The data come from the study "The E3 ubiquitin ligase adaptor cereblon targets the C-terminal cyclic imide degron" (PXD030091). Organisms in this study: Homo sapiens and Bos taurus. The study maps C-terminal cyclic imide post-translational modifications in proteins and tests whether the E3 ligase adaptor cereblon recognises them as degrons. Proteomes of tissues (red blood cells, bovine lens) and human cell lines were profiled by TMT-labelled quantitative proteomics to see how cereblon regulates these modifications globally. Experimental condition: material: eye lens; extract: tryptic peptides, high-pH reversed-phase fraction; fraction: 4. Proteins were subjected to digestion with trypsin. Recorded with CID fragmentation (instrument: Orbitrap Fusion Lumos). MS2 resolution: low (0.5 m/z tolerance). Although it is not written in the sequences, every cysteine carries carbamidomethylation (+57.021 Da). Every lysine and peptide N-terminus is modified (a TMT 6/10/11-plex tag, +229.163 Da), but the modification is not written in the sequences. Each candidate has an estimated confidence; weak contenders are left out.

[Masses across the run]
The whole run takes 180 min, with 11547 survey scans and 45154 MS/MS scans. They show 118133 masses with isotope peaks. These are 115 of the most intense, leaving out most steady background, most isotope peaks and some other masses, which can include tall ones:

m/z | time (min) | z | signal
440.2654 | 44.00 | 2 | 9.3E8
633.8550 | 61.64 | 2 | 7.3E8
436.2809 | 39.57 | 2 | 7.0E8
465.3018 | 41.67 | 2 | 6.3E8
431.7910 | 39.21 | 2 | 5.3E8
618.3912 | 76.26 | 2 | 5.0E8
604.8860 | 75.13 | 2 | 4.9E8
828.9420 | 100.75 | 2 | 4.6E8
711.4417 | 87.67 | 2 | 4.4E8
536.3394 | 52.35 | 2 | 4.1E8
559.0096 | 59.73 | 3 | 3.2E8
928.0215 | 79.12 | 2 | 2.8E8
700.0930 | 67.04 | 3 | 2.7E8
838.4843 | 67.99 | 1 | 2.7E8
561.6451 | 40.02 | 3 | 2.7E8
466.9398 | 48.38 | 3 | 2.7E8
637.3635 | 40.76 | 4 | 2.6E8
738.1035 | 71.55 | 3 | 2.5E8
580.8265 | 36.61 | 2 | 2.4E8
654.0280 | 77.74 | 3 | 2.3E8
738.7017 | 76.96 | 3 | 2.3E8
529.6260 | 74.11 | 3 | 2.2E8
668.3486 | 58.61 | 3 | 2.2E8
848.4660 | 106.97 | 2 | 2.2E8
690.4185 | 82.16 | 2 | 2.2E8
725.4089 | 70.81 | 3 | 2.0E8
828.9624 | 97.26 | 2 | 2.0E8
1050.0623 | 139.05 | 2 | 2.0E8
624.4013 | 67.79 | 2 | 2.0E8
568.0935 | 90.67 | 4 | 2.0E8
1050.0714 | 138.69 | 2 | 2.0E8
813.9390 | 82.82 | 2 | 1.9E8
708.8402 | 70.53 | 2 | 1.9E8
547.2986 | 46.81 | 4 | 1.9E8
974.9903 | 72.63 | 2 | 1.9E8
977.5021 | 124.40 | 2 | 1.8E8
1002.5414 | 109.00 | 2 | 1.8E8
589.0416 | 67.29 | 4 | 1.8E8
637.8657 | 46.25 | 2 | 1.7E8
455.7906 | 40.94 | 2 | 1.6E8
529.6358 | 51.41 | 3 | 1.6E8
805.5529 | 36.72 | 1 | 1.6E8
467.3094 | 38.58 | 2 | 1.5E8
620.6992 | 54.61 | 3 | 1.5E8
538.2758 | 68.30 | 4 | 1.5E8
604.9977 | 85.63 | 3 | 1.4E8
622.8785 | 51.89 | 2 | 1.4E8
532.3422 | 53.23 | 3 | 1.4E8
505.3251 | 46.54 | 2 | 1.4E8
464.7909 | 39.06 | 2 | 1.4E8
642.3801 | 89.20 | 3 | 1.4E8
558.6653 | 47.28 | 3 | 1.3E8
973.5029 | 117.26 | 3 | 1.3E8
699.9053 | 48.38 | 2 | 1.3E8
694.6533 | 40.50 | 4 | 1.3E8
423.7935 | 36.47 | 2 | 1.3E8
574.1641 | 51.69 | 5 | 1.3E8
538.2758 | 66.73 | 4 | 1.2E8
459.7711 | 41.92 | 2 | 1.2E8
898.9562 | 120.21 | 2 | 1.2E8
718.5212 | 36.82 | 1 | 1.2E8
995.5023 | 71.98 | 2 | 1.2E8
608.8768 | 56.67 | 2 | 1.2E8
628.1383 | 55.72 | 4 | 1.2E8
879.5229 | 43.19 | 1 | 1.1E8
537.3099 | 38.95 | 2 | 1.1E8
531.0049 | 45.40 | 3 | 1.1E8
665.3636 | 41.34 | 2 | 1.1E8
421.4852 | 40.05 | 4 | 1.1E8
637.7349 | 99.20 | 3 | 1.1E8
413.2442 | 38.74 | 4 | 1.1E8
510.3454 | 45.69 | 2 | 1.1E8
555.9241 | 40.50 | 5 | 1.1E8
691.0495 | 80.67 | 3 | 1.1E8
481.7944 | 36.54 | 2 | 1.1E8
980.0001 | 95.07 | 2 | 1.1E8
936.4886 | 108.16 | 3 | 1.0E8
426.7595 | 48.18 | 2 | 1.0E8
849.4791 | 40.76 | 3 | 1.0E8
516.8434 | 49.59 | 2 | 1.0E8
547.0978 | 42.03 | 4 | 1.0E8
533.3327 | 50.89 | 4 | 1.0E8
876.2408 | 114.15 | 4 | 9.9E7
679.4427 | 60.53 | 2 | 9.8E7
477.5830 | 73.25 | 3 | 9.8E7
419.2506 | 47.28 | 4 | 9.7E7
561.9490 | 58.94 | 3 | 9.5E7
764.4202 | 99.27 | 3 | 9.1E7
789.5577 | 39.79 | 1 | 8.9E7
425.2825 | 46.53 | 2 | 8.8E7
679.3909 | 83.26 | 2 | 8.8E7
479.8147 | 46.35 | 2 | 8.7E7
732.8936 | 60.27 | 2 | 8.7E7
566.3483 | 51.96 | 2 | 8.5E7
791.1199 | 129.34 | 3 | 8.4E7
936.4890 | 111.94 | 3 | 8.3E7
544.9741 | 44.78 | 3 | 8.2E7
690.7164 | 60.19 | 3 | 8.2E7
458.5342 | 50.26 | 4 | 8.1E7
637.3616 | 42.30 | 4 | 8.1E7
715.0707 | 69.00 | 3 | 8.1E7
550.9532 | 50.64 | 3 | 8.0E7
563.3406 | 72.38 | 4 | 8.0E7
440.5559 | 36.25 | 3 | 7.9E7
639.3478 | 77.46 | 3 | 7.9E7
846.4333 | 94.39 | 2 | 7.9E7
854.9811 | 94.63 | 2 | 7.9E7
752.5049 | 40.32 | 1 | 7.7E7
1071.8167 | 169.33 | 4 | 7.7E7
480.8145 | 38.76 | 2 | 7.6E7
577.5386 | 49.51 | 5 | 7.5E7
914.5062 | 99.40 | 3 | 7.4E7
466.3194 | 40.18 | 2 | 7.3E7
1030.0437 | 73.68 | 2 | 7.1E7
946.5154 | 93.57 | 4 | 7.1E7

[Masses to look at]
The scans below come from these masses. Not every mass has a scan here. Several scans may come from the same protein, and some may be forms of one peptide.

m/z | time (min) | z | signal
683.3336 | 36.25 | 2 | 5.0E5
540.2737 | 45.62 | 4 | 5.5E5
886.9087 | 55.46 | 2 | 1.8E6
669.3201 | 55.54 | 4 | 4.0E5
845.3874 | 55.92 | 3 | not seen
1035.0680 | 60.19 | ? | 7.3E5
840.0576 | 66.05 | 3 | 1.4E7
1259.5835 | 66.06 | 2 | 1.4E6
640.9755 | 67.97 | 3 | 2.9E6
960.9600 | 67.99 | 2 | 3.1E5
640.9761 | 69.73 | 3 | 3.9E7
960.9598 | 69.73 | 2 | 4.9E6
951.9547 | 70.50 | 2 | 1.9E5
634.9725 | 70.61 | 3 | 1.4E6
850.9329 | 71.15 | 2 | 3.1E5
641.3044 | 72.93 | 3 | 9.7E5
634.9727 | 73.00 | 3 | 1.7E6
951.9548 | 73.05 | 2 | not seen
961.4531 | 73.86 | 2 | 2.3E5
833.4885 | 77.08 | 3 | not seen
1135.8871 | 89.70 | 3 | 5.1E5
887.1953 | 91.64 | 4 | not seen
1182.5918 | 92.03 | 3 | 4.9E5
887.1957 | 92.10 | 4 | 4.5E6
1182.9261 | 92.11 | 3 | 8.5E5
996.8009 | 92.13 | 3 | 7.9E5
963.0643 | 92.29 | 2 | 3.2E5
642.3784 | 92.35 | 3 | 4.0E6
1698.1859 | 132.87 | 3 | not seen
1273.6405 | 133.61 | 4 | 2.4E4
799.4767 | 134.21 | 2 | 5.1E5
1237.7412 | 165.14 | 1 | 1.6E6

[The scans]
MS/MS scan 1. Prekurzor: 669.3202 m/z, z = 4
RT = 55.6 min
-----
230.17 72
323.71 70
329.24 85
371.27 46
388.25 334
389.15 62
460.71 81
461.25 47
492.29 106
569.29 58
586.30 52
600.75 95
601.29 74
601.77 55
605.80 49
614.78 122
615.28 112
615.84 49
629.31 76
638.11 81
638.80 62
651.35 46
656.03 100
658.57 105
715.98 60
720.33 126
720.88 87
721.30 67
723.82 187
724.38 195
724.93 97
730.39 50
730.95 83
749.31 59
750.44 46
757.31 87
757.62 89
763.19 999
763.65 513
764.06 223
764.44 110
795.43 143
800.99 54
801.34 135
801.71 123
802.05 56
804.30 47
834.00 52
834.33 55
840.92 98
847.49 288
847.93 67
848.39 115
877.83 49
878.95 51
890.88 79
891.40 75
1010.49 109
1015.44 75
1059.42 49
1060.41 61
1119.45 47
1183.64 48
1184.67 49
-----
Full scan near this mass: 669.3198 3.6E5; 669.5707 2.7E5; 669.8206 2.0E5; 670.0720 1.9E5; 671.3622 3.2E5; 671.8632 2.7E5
Proposed sequence: RMEFTSSCPNVSERNFDNVR
ID confidence: 0.99
Fragment ions:
388.25 y3
460.71 y7++
723.82 y12++
847.49 y14++
890.88 y15++
323.71 b3++
614.78 b8++
877.83 b13++
763.19 b17+++
801.34 b18+++
371.27 y3-NH3
1119.45 y9-NH3
629.31 b3-NH3
720.33 b10++ or y18+++
389.15 y3 M+1

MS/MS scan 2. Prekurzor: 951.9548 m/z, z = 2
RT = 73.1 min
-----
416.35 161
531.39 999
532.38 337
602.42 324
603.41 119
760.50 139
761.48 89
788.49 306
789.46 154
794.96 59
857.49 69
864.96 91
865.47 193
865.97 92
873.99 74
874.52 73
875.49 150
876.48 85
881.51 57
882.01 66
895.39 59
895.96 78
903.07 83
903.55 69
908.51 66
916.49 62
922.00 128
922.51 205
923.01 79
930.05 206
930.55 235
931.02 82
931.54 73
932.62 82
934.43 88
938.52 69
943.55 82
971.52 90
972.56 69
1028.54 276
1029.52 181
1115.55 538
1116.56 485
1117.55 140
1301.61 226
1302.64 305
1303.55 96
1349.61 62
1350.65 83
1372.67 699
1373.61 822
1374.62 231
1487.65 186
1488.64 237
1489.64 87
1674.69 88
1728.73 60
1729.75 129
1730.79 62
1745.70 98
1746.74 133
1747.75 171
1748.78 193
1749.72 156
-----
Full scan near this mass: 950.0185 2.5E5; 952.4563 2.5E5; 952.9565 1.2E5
Proposed sequence: none found

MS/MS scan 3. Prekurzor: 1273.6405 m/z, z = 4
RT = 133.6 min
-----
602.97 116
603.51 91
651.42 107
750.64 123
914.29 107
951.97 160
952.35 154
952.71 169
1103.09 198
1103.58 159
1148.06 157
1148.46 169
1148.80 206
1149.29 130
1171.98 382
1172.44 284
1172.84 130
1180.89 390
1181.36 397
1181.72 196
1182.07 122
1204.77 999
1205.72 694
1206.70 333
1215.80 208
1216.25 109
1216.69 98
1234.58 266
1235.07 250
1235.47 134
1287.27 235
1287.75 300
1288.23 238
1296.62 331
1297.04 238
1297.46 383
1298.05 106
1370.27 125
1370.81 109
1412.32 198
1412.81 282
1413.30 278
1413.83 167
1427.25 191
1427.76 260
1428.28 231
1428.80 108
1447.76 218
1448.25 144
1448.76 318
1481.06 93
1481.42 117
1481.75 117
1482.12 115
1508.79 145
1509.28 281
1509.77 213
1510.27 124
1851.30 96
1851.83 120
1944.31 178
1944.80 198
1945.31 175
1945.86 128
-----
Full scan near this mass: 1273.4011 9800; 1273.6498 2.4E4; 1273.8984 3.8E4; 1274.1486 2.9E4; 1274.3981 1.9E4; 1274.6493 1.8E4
Proposed sequence: ITIFEKENFIGRQWEICDDYPSLQAMGWPNNEVGSMK at M+1
ID confidence: 0.30
Other candidates: ITIFEKEN(+0.98)FIGRQWEICDDYPSLQAMGWPNNEVGSMK [0.25]; ITIFEKENFIGRQ(+0.98)WEICDDYPSLQAMGWPNNEVGSMK [0.15]
Fragment ions under the best match:
651.42 y4
750.64 y5
1204.77 y9
602.97 y9++
1447.76 y11
1235.07 y20++
951.97 b19+++
1508.79 b20++
1148.06 b24+++
1171.98 b25+++
1851.30 b27++
1944.31 b28++
1296.62 b28+++
1481.06 b33+++
1205.72 y9 M+1

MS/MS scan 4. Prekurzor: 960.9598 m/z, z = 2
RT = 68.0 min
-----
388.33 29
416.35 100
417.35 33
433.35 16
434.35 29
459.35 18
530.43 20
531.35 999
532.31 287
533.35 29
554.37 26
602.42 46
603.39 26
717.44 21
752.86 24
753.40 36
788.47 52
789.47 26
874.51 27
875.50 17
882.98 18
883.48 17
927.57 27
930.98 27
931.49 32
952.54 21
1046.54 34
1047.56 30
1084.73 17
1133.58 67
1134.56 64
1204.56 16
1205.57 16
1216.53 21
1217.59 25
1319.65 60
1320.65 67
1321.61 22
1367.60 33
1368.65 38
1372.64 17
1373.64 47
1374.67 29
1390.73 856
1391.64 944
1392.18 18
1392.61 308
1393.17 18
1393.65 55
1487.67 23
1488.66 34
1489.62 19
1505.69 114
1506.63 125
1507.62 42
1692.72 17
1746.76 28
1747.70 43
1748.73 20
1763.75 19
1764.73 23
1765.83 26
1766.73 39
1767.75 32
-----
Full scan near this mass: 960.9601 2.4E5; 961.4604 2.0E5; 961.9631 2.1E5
Proposed sequence: WDAWSGSNAYHIER
ID confidence: 0.99
Fragment ions:
417.35 y3
554.37 y4
717.44 y5
1046.54 y9
1319.65 y11
1390.73 y12
1505.69 y13
416.35 b1
531.35 b2
602.42 b3
1204.56 b9
1367.60 b10
1746.76 b13
1373.64 y12-NH3
1488.66 y13-NH3
388.33 a1
532.31 b2 M+1
1374.67 y12-NH3 M+1
1489.62 y13-NH3 M+1
1506.63 y13 M+1

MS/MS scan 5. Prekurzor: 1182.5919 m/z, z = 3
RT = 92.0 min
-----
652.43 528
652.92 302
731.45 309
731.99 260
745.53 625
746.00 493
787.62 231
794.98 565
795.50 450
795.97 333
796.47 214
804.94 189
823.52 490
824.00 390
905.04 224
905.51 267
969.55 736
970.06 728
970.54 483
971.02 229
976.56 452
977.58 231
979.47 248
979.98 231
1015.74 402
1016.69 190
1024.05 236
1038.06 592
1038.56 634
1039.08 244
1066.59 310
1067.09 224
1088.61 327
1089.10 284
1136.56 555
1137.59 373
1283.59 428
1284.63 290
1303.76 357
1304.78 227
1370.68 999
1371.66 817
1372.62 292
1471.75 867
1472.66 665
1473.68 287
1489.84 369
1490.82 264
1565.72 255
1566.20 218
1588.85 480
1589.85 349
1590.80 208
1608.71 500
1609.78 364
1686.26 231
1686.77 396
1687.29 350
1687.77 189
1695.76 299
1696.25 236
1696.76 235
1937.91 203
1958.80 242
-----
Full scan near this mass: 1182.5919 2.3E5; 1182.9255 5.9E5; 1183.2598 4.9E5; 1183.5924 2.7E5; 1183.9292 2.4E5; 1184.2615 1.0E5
Proposed sequence: SLKVECGAWVGYEHTSFCGQQFVLER
ID confidence: 0.99
Fragment ions:
976.56 y8
1136.56 y9
1283.59 y10
1370.68 y11
1471.75 y12
1608.71 y13
804.94 y13++
979.47 y16++
787.62 b3
1015.74 b5
1303.76 b8
652.43 b8++
1489.84 b9
745.53 b9++
1588.85 b10
794.98 b10++
823.52 b11++
905.04 b12++
1937.91 b13
969.55 b13++
1038.06 b14++
1088.61 b15++
1565.72 b23++
1686.77 b25++
977.58 y8 M+1
1016.69 b5 M+1
1137.59 y9 M+1
1284.63 y10 M+1
1304.78 b8 M+1
1371.66 y11 M+1
1472.66 y12 M+1
1490.82 b9 M+1
1589.85 b10 M+1
1609.78 y13 M+1

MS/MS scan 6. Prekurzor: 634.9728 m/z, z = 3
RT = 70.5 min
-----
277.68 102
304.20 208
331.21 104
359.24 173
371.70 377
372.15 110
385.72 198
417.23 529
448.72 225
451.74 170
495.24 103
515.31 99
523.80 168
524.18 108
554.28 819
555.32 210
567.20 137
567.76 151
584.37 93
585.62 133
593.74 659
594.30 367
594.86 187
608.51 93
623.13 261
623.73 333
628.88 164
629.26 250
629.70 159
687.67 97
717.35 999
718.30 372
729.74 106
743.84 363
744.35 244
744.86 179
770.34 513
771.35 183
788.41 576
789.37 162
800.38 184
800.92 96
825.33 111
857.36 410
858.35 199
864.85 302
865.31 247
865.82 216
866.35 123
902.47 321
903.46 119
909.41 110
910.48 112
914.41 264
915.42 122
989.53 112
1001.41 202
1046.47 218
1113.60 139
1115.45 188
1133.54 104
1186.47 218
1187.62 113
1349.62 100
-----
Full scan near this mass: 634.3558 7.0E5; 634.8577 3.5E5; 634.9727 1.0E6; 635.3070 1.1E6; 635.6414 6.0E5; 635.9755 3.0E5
Relative to scan 4, this peptide measures about 18.01 Da lighter. Recurring here: scan 4's y3, y4, y5 and y9. Shifted by that mass: that scan's b3 to 584.37, b9 to 1186.47, b10 to 1349.62.
Proposed sequence: WD(-18.01)AWSGSNAYHIER
ID confidence: 0.85
Fragment ions:
304.20 y2
417.23 y3
554.28 y4
277.68 y4++
717.35 y5
359.24 y5++
788.41 y6
902.47 y7
451.74 y7++
989.53 y8
1046.47 y9
523.80 y9++
1133.54 y10
567.76 y10++
584.37 b3
770.34 b4
857.36 b5
914.41 b6
1001.41 b7
1115.45 b8
1186.47 b9
593.74 b9++
1349.62 b10
743.84 b11++
800.38 b12++
864.85 b13++
495.24 y8++ or b2-H2O
629.26 precursor-H2O+++
555.32 y4 M+1
718.30 y5 M+1
789.37 y6 M+1
858.35 b5 M+1
903.46 y7 M+1
915.42 b6 M+1
1187.62 b9 M+1

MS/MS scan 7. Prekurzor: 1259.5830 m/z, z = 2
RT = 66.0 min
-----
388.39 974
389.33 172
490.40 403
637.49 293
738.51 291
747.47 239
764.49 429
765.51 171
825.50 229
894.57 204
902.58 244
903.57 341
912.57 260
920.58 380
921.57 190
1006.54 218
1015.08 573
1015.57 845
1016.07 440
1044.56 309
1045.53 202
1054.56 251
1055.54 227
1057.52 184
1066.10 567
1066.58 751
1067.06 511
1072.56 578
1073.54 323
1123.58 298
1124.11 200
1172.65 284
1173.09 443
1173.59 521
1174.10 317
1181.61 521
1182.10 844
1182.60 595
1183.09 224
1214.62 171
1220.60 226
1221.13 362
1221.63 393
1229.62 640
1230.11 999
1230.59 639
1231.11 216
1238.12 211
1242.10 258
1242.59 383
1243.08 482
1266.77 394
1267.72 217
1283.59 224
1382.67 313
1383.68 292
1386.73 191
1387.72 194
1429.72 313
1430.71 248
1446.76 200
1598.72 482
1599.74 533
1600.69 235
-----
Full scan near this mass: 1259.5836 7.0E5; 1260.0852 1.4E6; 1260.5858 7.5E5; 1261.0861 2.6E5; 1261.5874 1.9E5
Proposed sequence: MEFTSSCPNVSERNFDNVR
ID confidence: 0.99
Fragment ions:
388.39 y3
764.49 y6
920.58 y7
1446.76 y12
1015.08 y17++
490.40 b2
637.49 b3
738.51 b4
825.50 b5
912.57 b6
1072.56 b7
1283.59 b9
1382.67 b10
1598.72 b12
1066.10 b16++
1172.65 b18++
747.47 y6-NH3
902.58 y7-H2O
894.57 b6-H2O
1054.56 b7-H2O
1044.56 a7
389.33 y3 M+1
765.51 y6 M+1
921.57 y7 M+1
1073.54 b7 M+1
1383.68 b10 M+1
1599.74 b12 M+1

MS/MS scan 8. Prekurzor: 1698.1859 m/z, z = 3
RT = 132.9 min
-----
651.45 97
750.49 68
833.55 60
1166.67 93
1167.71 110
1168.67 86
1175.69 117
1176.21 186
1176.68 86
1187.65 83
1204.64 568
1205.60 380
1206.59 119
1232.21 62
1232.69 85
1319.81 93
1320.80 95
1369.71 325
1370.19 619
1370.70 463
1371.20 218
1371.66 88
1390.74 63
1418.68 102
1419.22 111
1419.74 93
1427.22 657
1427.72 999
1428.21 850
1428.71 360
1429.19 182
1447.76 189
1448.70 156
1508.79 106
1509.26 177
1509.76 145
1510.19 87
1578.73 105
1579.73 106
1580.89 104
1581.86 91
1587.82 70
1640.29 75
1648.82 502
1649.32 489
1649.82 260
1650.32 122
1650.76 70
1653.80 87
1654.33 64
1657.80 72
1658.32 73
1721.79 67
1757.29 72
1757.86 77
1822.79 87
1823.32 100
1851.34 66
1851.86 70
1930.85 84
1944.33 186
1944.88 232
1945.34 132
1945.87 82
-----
Proposed sequence: ITIFEKEN(+0.98)FIGRQWEICDDYPSLQAMGWPNNEVGSMK at M+1
ID confidence: 0.65
Other candidates: ITIFEKENFIGRQ(+0.98)WEICDDYPSLQAMGWPNNEVGSMK at M+1 [0.20]
Fragment ions under the best match:
651.45 y4
750.49 y5
1204.64 y9
1390.74 y10
1447.76 y11
1578.73 y12
833.55 b5
1319.81 b7
1176.21 b15++
1232.69 b16++
1370.19 b18++
1427.72 b19++
1509.26 b20++
1658.32 b23++
1721.79 b24++
1757.86 b25++
1823.32 b26++
1851.86 b27++
1944.88 b28++
1187.65 y9-NH3
1418.68 b19-H2O++
1648.82 b23-H2O++
1205.60 y9 M+1
1320.80 b7 M+1
1448.70 y11 M+1
1579.73 y12 M+1

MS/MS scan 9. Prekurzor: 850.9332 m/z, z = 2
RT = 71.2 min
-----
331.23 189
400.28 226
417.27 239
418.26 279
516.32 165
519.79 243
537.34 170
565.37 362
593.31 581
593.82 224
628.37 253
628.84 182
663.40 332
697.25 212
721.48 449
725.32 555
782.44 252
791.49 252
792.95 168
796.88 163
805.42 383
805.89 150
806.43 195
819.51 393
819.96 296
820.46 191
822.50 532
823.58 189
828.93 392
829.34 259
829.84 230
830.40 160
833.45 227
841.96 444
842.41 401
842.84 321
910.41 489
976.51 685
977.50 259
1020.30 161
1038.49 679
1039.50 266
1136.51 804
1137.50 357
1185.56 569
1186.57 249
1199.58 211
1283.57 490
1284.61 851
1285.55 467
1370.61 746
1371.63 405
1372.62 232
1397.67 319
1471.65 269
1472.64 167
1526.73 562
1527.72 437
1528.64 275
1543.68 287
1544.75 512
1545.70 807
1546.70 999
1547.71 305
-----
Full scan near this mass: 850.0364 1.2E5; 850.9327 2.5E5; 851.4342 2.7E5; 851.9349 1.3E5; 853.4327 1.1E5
Compared with scan 5, this peptide measures about 1844.90 Da lighter. Recurring here: that scan's y8, y9, y10 and y11.
Proposed sequence: TSFCGQQFVLER
ID confidence: 0.99
Fragment ions:
417.27 y3
516.32 y4
663.40 y5
791.49 y6
976.51 y8
1136.51 y9
1283.57 y10
1370.61 y11
331.23 b1
418.26 b2
565.37 b3
725.32 b4
782.44 b5
910.41 b6
1038.49 b7
1185.56 b8
1284.61 b9
1397.67 b10
1526.73 b11
537.34 a3
697.25 a4
400.28 b2-H2O or y3-NH3
841.96 precursor-H2O++
977.50 y8 M+1
1039.50 b7 M+1
1137.50 y9 M+1
1186.57 b8 M+1
1285.55 b9 M+1
1371.63 y11 M+1
1527.72 b11 M+1

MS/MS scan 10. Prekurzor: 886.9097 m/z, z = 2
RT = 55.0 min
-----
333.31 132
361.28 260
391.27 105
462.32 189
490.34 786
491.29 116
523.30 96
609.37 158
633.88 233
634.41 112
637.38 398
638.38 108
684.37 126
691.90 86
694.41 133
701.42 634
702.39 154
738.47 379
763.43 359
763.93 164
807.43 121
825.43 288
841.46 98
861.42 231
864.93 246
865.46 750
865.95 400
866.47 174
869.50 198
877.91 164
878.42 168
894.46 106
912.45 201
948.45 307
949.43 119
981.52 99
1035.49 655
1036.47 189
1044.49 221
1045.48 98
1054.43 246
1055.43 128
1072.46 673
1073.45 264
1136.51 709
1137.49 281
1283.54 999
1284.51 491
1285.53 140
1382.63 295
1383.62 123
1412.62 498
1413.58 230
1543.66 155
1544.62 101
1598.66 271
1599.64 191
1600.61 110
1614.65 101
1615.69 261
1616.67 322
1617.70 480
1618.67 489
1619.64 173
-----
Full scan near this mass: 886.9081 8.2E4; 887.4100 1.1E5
Against scan 7, this peptide measures about 745.35 Da lighter. Recurring here: scan 7's b3, b4, b5, b6, b7, b10 and b12. Shifted by that mass: that scan's y12 to 701.42 (y6 here).
Proposed sequence: MEFTSSCPNVSER
ID confidence: 0.99
Fragment ions:
391.27 y3
490.34 y4
701.42 y6
861.42 y7
948.45 y8
1035.49 y9
1136.51 y10
1283.54 y11
1412.62 y12
361.28 b1
637.38 b3
738.47 b4
825.43 b5
912.45 b6
1072.46 b7
1382.63 b10
1598.66 b12
684.37 y6-NH3
807.43 b5-H2O
894.46 b6-H2O
1054.43 b7-H2O
333.31 a1
462.32 a2
609.37 a3
1044.49 a7
877.91 precursor-H2O++
491.29 y4 M+1
638.38 b3 M+1
702.39 y6 M+1
949.43 y8 M+1
1036.47 y9 M+1
1055.43 b7-H2O M+1
1073.45 b7 M+1
1137.49 y10 M+1
1284.51 y11 M+1
1383.62 b10 M+1
1413.58 y12 M+1
1599.64 b12 M+1

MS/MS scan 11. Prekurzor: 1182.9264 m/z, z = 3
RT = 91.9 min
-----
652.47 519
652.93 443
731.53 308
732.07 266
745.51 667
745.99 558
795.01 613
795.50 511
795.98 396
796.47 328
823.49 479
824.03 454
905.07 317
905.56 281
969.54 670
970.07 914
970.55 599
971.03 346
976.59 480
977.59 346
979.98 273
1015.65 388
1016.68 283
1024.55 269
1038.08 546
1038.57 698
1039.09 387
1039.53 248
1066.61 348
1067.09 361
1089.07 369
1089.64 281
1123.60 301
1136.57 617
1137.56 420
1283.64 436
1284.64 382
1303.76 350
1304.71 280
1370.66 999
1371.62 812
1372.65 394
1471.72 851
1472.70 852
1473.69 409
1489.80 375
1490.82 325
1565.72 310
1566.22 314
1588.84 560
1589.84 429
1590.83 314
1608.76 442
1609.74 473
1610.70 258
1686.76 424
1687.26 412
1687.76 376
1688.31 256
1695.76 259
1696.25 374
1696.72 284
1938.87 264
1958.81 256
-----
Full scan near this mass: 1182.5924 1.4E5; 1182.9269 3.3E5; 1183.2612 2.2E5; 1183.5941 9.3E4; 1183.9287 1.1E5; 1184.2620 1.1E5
Proposed sequence: SLKVECGAWVGYEHTSFCGQQ(+0.98)FVLER
ID confidence: 0.25
Other candidates: SLKVECGAWVGYEHTSFCGQ(+0.98)QFVLER [0.20]; SLKVECGAWVGYEHTSFCGQQFVLER at M+1 [0.05]
Fragment ions under the best match:
1472.70 y12
1958.81 y16
979.98 y16++
1015.65 b5
1303.76 b8
652.47 b8++
1489.80 b9
745.51 b9++
1588.84 b10
795.01 b10++
823.49 b11++
905.07 b12++
969.54 b13++
1038.08 b14++
1566.22 b23++
1686.76 b25++
1016.68 b5 M+1
1304.71 b8 M+1
1473.69 y12 M+1
1490.82 b9 M+1
1589.84 b10 M+1

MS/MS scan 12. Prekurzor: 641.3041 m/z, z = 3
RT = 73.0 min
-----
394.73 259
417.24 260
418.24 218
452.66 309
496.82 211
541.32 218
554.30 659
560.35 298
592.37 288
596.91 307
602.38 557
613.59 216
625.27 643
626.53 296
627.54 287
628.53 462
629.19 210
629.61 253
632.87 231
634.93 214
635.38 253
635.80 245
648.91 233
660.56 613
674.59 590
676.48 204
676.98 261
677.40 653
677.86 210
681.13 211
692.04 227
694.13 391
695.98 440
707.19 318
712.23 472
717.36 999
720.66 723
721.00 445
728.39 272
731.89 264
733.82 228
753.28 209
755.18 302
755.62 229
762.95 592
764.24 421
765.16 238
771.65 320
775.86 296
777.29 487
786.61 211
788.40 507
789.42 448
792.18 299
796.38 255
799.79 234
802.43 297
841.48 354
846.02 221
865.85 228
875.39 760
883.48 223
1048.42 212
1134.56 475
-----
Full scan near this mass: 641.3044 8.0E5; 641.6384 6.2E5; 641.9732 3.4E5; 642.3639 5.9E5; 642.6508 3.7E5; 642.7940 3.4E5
Relative to scan 4, the neutral mass is about 0.99 Da heavier. Recurring here: that scan's b3, y3, y4 and y5.
Proposed sequence: WDAWSGSN(+0.98)AYHIER
ID confidence: 0.95
Fragment ions:
417.24 y3
554.30 y4
717.36 y5
452.66 y7++
602.38 b3
875.39 b5
753.28 b11++
394.73 y6++ or b4++
788.40 y6 or b4
1134.56 y10 or b8
635.38 precursor-H2O+++

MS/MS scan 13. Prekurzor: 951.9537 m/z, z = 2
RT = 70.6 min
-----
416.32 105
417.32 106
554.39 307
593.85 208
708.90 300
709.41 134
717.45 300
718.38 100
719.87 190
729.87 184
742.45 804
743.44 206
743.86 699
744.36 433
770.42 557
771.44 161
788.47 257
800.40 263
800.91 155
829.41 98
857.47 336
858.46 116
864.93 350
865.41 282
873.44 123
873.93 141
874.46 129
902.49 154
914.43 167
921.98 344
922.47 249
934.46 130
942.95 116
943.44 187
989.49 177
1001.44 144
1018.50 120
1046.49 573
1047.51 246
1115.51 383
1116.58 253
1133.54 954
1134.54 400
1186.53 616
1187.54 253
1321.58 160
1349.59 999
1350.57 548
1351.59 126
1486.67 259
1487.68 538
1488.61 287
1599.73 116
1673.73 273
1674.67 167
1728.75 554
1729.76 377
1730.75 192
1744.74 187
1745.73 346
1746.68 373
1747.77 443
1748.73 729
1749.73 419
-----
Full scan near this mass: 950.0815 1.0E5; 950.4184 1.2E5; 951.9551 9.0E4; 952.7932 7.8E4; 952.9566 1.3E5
The same neutral mass as scan 6, in a different charge state and at about the same time. The peaks in common include that scan's y3, y4, y5, y6, y7, y8, y9 and y10.
Proposed sequence: WD(-18.01)AWSGSNAYHIER
ID confidence: 0.85
Fragment ions:
417.32 y3
554.39 y4
717.45 y5
788.47 y6
902.49 y7
989.49 y8
1046.49 y9
1133.54 y10
1487.68 y13
744.36 y13++
416.32 b1
770.42 b4
857.47 b5
914.43 b6
1001.44 b7
1115.51 b8
1186.53 b9
1349.59 b10
1486.67 b11
743.86 b11++
1599.73 b12
800.40 b12++
1728.75 b13
864.93 b13++
829.41 a5
1321.58 a10
942.95 precursor-H2O++
718.38 y5 M+1
771.44 b4 M+1
858.46 b5 M+1
1047.51 y9 M+1
1116.58 b8 M+1
1134.54 y10 M+1
1187.54 b9 M+1
1350.57 b10 M+1
1488.61 y13 M+1
1729.76 b13 M+1

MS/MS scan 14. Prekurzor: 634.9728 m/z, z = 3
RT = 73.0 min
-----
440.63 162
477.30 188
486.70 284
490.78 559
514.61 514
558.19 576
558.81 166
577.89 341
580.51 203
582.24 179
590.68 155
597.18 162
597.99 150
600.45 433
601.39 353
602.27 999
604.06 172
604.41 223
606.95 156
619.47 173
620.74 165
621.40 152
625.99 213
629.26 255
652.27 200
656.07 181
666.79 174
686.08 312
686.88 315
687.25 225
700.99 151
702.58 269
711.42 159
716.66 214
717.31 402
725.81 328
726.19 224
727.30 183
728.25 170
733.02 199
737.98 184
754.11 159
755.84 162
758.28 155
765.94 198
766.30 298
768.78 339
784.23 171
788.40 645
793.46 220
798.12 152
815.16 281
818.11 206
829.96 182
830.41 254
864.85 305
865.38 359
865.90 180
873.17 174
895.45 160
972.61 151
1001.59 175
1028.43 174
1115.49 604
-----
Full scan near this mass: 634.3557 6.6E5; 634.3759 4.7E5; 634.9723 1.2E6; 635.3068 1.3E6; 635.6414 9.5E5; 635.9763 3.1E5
Against scan 4, the neutral mass is about 18.01 Da lighter. Recurring here: that scan's b3 and y5. Shifted by that mass: that scan's y9 to 1028.43.
Proposed sequence: WDAWSGS(-18.01)NAYHIER
ID confidence: 0.70
Other candidates: WDAWS(-18.01)GSNAYHIER [0.10]; WDAWSGSNAYHIE(-18.01)R [0.05]
Localization is not certain.
Fragment ions under the best match:
717.31 y5
486.70 y8++
1028.43 y9
514.61 y9++
686.88 y12++
602.27 b3
865.38 b13++
558.19 b8++ or y10++
788.40 y6 or b4
1115.49 y10 or b8
629.26 precursor-H2O+++

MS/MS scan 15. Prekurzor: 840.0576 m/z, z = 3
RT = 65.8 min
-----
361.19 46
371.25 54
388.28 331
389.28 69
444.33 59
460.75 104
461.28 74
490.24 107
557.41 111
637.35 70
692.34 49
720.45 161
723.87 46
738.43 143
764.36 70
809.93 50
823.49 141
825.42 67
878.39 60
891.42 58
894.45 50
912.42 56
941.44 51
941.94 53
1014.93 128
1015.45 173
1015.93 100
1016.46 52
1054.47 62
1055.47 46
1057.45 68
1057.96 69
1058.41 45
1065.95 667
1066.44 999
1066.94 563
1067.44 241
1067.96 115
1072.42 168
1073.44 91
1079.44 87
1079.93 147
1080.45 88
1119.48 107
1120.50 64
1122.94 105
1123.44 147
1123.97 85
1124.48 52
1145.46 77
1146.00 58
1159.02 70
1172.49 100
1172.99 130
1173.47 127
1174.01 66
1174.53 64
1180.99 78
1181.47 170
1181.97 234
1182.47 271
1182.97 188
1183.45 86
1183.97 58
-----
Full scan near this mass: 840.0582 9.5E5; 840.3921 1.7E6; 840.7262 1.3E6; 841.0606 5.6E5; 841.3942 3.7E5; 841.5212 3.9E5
The same neutral mass as scan 7, at another charge and at about the same time. The peaks in common include scan 7's b5, b6, b7, b16++, b18++, y3, y6 and y17++.
Proposed sequence: MEFTSSCPNVSERNFDNVR
ID confidence: 0.99
Fragment ions:
388.28 y3
764.36 y6
460.75 y7++
723.87 y12++
941.44 y16++
1015.45 y17++
1079.93 y18++
361.19 b1
490.24 b2
637.35 b3
738.43 b4
825.42 b5
912.42 b6
1072.42 b7
1066.44 b16++
1123.44 b17++
1172.99 b18++
371.25 y3-NH3
1119.48 y9-NH3
894.45 b6-H2O
1054.47 b7-H2O
720.45 b4-H2O or y18+++
389.28 y3 M+1
1055.47 b7-H2O M+1
1073.44 b7 M+1
1120.50 y9-NH3 M+1

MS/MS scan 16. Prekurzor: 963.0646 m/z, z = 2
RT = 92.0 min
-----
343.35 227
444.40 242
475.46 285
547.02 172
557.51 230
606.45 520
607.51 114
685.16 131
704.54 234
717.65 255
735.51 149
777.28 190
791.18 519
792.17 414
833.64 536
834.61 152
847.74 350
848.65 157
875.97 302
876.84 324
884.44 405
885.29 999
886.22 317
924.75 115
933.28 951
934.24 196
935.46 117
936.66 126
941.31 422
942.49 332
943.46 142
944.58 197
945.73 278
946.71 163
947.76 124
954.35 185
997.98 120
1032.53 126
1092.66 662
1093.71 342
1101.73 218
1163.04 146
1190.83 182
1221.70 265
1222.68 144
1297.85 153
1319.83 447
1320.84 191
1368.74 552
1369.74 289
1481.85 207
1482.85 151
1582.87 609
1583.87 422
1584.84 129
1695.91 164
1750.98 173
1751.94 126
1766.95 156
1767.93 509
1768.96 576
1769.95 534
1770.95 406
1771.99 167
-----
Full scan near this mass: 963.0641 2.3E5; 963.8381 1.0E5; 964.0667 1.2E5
Proposed sequence: ITIFEKENFIGR
ID confidence: 0.99
Fragment ions:
606.45 y5
735.51 y6
1092.66 y7
547.02 y7++
1221.70 y8
1368.74 y9
685.16 y9++
1481.85 y10
1582.87 y11
343.35 b1
444.40 b2
557.51 b3
704.54 b4
833.64 b5
1190.83 b6
1319.83 b7
717.65 b8++
791.18 b9++
847.74 b10++
1750.98 b11
875.97 b11++
954.35 precursor-H2O++
607.51 y5 M+1
834.61 b5 M+1
1093.71 y7 M+1
1222.68 y8 M+1
1320.84 b7 M+1
1369.74 y9 M+1
1482.85 y10 M+1
1583.87 y11 M+1
1751.94 b11 M+1

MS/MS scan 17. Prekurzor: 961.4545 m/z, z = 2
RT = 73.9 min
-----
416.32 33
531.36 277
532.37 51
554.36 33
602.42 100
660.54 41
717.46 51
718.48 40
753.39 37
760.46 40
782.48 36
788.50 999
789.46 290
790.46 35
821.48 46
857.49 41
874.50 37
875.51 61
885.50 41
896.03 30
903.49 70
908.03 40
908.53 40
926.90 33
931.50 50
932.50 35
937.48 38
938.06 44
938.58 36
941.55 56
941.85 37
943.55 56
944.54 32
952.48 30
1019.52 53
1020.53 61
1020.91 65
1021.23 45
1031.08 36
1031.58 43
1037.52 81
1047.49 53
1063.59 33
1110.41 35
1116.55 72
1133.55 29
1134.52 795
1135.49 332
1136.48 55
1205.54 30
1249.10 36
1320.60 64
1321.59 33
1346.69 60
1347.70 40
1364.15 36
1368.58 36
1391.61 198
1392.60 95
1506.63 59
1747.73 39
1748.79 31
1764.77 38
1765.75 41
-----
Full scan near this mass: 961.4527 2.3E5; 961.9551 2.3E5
Proposed sequence: not identified

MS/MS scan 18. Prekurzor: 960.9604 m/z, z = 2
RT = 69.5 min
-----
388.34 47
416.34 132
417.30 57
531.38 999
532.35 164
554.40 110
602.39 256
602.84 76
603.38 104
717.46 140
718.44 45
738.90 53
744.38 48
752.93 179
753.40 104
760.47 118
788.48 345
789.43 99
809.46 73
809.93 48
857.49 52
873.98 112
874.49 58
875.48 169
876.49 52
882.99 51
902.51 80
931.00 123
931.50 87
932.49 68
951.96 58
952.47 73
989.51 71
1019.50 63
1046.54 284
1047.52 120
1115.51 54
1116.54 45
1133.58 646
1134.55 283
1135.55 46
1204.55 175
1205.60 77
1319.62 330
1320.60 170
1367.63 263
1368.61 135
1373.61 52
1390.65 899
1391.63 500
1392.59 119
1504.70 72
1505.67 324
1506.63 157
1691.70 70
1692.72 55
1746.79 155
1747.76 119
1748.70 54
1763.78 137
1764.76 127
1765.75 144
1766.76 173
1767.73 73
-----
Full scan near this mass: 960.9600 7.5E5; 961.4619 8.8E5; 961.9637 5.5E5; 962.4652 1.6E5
The same precursor as scan 4, but 2 min later. The peaks in common include scan 4's b13, y3, y4, y5, y9, y11, y12 and y13.
Proposed sequence: WDAWSGSNAYHIER
ID confidence: 0.99
Fragment ions:
417.30 y3
554.40 y4
717.46 y5
902.51 y7
989.51 y8
1046.54 y9
1133.58 y10
1319.62 y11
1390.65 y12
1505.67 y13
416.34 b1
531.38 b2
602.39 b3
875.48 b5
932.49 b6
1019.50 b7
1204.55 b9
1367.63 b10
1504.70 b11
752.93 b11++
809.46 b12++
1746.79 b13
873.98 b13++
1373.61 y12-NH3
857.49 b5-H2O
388.34 a1
760.47 a4
788.48 y6 or b4
951.96 precursor-H2O++
532.35 b2 M+1
718.44 y5 M+1
876.49 b5 M+1
1047.52 y9 M+1
1134.55 y10 M+1
1205.60 b9 M+1
1320.60 y11 M+1
1368.61 b10 M+1
1391.63 y12 M+1
1506.63 y13 M+1
1747.76 b13 M+1

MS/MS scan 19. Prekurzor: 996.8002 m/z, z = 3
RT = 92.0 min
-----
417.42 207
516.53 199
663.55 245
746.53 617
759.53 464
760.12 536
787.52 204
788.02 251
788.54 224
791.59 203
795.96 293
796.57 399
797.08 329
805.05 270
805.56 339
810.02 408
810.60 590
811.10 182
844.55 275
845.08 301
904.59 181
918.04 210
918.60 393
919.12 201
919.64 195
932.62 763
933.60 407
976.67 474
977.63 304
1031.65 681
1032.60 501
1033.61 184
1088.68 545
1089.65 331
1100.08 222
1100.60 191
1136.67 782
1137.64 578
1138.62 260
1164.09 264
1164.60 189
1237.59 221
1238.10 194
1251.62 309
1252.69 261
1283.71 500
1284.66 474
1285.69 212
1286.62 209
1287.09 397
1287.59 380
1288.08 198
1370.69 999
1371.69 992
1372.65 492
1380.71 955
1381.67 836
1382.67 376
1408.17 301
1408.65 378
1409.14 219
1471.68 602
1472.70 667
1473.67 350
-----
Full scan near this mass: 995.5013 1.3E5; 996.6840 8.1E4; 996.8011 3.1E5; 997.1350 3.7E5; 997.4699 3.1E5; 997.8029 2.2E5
Compared with scan 5, the neutral mass is about 557.38 Da lighter. Recurring here: that scan's y8, y9, y10, y11, y12 and y13++. Moved by the same mass, divided by the ion's charge: that scan's b8 to 746.53 (b5 here), b9 to 932.62 (b6 here), b10 to 1031.65 (b7 here), b13 to 1380.71 (b10 here), b14++ to 759.53 (b11++ here).
Proposed sequence: VECGAWVGYEHTSFCGQQFVLER
ID confidence: 0.99
Fragment ions:
417.42 y3
663.55 y5
791.59 y6
919.64 y7
976.67 y8
1136.67 y9
1283.71 y10
1370.69 y11
1471.68 y12
805.05 y13++
746.53 b5
932.62 b6
1031.65 b7
1088.68 b8
1251.62 b9
1380.71 b10
759.53 b11++
810.02 b12++
795.96 y13-H2O++
918.04 b14-H2O++
904.59 a6
516.53 y4 or b7++
844.55 b13-H2O++ or y21+++
933.60 b6 M+1
977.63 y8 M+1
1032.60 b7 M+1
1089.65 b8 M+1
1137.64 y9 M+1
1252.69 b9 M+1
1284.66 y10 M+1
1371.69 y11 M+1
1381.67 b10 M+1
1472.70 y12 M+1

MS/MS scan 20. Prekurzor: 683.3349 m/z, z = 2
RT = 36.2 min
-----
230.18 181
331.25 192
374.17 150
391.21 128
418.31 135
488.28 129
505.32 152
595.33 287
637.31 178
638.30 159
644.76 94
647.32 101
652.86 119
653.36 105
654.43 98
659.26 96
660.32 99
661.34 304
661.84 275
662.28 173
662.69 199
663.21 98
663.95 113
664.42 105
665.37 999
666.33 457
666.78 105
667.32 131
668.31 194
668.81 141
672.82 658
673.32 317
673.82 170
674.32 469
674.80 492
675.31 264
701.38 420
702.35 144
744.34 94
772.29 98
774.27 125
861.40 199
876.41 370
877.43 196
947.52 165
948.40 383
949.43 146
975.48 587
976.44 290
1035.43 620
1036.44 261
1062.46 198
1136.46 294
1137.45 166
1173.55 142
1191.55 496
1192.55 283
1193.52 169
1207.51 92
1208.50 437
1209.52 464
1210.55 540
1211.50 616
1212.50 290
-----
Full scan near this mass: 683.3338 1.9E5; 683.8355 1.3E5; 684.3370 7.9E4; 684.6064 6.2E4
Compared with scan 10, the neutral mass is about 407.15 Da lighter. Recurring here: that scan's y3, y6, y7, y8 and y9. Shifted by that mass: scan 10's b4 to 331.25 (b1 here), b5 to 418.31 (b2 here), b6 to 505.32 (b3 here), b7 to 665.37 (b4 here), b10 to 975.48 (b7 here).
Proposed sequence: TSSCPNVSER
ID confidence: 0.99
Fragment ions:
391.21 y3
701.38 y6
861.40 y7
948.40 y8
1035.43 y9
331.25 b1
418.31 b2
505.32 b3
665.37 b4
876.41 b6
975.48 b7
1062.46 b8
1191.55 b9
374.17 y3-NH3
647.32 b4-H2O
744.34 b5-H2O
1173.55 b9-H2O
637.31 a4
947.52 a7
674.80 precursor-H2O++
666.33 b4 M+1
702.35 y6 M+1
877.43 b6 M+1
949.43 y8 M+1
976.44 b7 M+1
1036.44 y9 M+1
1192.55 b9 M+1

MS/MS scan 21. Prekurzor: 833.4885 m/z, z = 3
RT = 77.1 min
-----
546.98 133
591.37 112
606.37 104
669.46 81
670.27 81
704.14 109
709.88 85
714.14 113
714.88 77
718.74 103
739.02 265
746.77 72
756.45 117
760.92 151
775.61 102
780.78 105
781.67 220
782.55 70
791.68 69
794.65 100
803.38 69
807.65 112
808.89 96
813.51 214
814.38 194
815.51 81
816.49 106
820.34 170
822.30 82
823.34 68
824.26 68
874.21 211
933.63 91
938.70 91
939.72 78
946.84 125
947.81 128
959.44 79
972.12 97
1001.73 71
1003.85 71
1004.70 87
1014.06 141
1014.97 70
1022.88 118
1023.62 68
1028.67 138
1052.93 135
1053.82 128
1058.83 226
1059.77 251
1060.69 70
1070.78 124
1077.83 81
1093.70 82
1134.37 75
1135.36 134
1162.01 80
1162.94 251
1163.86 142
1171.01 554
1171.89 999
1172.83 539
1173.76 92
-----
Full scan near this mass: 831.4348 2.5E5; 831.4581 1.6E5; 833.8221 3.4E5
Relative to scan 16, this peptide measures about 573.33 Da heavier. The peaks in common include scan 16's y5 and y7++. Moved by the same mass, divided by the ion's charge: scan 16's b9++ to 1077.83 (b12++ here), b10++ to 1134.37 (b13++ here), b11++ to 1162.94 (b14++ here).
Proposed sequence: ESKITIFEKENFIGR
ID confidence: 0.90
Fragment ions:
606.37 y5
546.98 y7++
1070.78 y14++
803.38 b3
704.14 b8++
1077.83 b12++
1134.37 b13++
1162.94 b14++
775.61 a3 or b14+++

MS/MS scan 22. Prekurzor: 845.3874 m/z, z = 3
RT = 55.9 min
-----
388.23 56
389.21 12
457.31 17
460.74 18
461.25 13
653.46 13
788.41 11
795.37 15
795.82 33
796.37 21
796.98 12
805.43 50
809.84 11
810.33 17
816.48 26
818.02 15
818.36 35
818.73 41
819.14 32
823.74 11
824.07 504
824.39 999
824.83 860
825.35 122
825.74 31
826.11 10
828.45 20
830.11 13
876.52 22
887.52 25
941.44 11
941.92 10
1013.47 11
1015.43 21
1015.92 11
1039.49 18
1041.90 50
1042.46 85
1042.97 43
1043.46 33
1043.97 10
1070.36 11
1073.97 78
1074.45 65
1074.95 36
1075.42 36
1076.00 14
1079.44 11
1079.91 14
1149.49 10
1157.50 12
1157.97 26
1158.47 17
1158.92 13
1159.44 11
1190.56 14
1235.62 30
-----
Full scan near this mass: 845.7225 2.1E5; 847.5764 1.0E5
Proposed sequence: M(+15.99)EFTSSCPNVSERNFDNVR
ID confidence: 0.90
Fragment ions:
388.23 y3
1235.62 y10
1073.97 b16++
389.21 y3 M+1

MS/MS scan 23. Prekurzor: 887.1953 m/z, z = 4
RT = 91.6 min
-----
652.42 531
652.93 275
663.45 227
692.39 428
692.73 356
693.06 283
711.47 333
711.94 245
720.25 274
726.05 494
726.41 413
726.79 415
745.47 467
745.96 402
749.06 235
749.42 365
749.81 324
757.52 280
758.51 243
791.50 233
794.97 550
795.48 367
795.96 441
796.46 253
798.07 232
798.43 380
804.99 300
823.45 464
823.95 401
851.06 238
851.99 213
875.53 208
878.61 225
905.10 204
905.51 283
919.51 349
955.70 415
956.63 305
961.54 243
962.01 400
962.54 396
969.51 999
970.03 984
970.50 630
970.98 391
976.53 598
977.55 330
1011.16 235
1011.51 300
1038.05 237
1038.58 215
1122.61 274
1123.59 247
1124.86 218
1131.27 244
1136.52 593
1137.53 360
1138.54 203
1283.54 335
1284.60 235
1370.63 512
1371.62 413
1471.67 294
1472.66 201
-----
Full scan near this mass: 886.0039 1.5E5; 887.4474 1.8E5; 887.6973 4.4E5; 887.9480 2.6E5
The same neutral mass as scan 5, at another charge and at about the same time. Shared peaks include scan 5's b13++, b14++, y8, y9, y10, y11, y12 and y13++.
Proposed sequence: SLKVECGAWVGYEHTSFCGQQFVLER
ID confidence: 0.99
Fragment ions:
663.45 y5
791.50 y6
919.51 y7
976.53 y8
1136.52 y9
1283.54 y10
1370.63 y11
1471.67 y12
804.99 y13++
652.42 b8++
745.47 b9++
794.97 b10++
823.45 b11++
905.10 b12++
969.51 b13++
1038.05 b14++
962.01 b21+++
1011.16 b22+++
1124.86 b25+++
977.55 y8 M+1
1137.53 y9 M+1
1284.60 y10 M+1
1371.62 y11 M+1
1472.66 y12 M+1

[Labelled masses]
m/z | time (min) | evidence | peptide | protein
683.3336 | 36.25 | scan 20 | TSSCPNVSER | CRYBA1
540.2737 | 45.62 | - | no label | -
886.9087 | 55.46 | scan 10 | MEFTSSCPNVSER | CRYBA1
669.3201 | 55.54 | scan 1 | RMEFTSSCPNVSERNFDNVR | CRYBA1
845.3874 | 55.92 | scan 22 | M(+15.99)EFTSSCPNVSERNFDNVR | CRYBA1
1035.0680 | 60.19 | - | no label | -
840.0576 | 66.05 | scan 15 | MEFTSSCPNVSERNFDNVR | CRYBA1
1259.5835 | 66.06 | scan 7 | MEFTSSCPNVSERNFDNVR | CRYBA1
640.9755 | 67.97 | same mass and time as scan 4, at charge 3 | WDAWSGSNAYHIER | CRYBA1
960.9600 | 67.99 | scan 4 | WDAWSGSNAYHIER | CRYBA1
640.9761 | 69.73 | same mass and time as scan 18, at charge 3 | WDAWSGSNAYHIER | CRYBA1
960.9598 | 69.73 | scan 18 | WDAWSGSNAYHIER | CRYBA1
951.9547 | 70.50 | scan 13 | WD(-18.01)AWSGSNAYHIER | CRYBA1
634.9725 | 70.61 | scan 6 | WD(-18.01)AWSGSNAYHIER | CRYBA1
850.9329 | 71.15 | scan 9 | TSFCGQQFVLER | CRYBA1
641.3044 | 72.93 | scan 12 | WDAWSGSN(+0.98)AYHIER | CRYBA1
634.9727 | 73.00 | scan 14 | WDAWSGS(-18.01)NAYHIER (site uncertain) | CRYBA1
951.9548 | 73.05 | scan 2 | no label | -
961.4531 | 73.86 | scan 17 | no label | -
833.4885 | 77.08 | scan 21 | ESKITIFEKENFIGR | CRYBA1
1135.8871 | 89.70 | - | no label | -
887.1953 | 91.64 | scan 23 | SLKVECGAWVGYEHTSFCGQQFVLER | CRYBA1
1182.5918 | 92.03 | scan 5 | SLKVECGAWVGYEHTSFCGQQFVLER | CRYBA1
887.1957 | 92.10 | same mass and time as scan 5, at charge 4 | SLKVECGAWVGYEHTSFCGQQFVLER | CRYBA1
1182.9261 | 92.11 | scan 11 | SLKVECGAWVGYEHTSFCGQQ(+0.98)FVLER (only a guess) | CRYBA1, if the peptide is right
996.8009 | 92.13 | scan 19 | VECGAWVGYEHTSFCGQQFVLER | CRYBA1
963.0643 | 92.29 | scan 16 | ITIFEKENFIGR | CRYBA1
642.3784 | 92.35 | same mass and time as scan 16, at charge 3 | ITIFEKENFIGR | CRYBA1
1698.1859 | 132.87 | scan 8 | ITIFEKEN(+0.98)FIGRQWEICDDYPSLQAMGWPNNEVGSMK at M+1 (uncertain) | CRYBA1
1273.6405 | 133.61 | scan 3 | ITIFEKENFIGRQWEICDDYPSLQAMGWPNNEVGSMK at M+1 (only a guess) | CRYBA1, if the peptide is right
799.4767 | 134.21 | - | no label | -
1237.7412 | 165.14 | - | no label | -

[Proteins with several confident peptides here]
- Scans 1, 4, 5, 6, 7, 8, 9, 10, 12, 13, 14, 15, 16, 18, 19, 20, 21, 22 and 23: 11 peptides of Beta-crystallin A3 (CRYBA1, P11843). These scans cover residues 45-90, 96-109 and 123-162 of its 215 residues. Scans 3 and 11 may belong here too.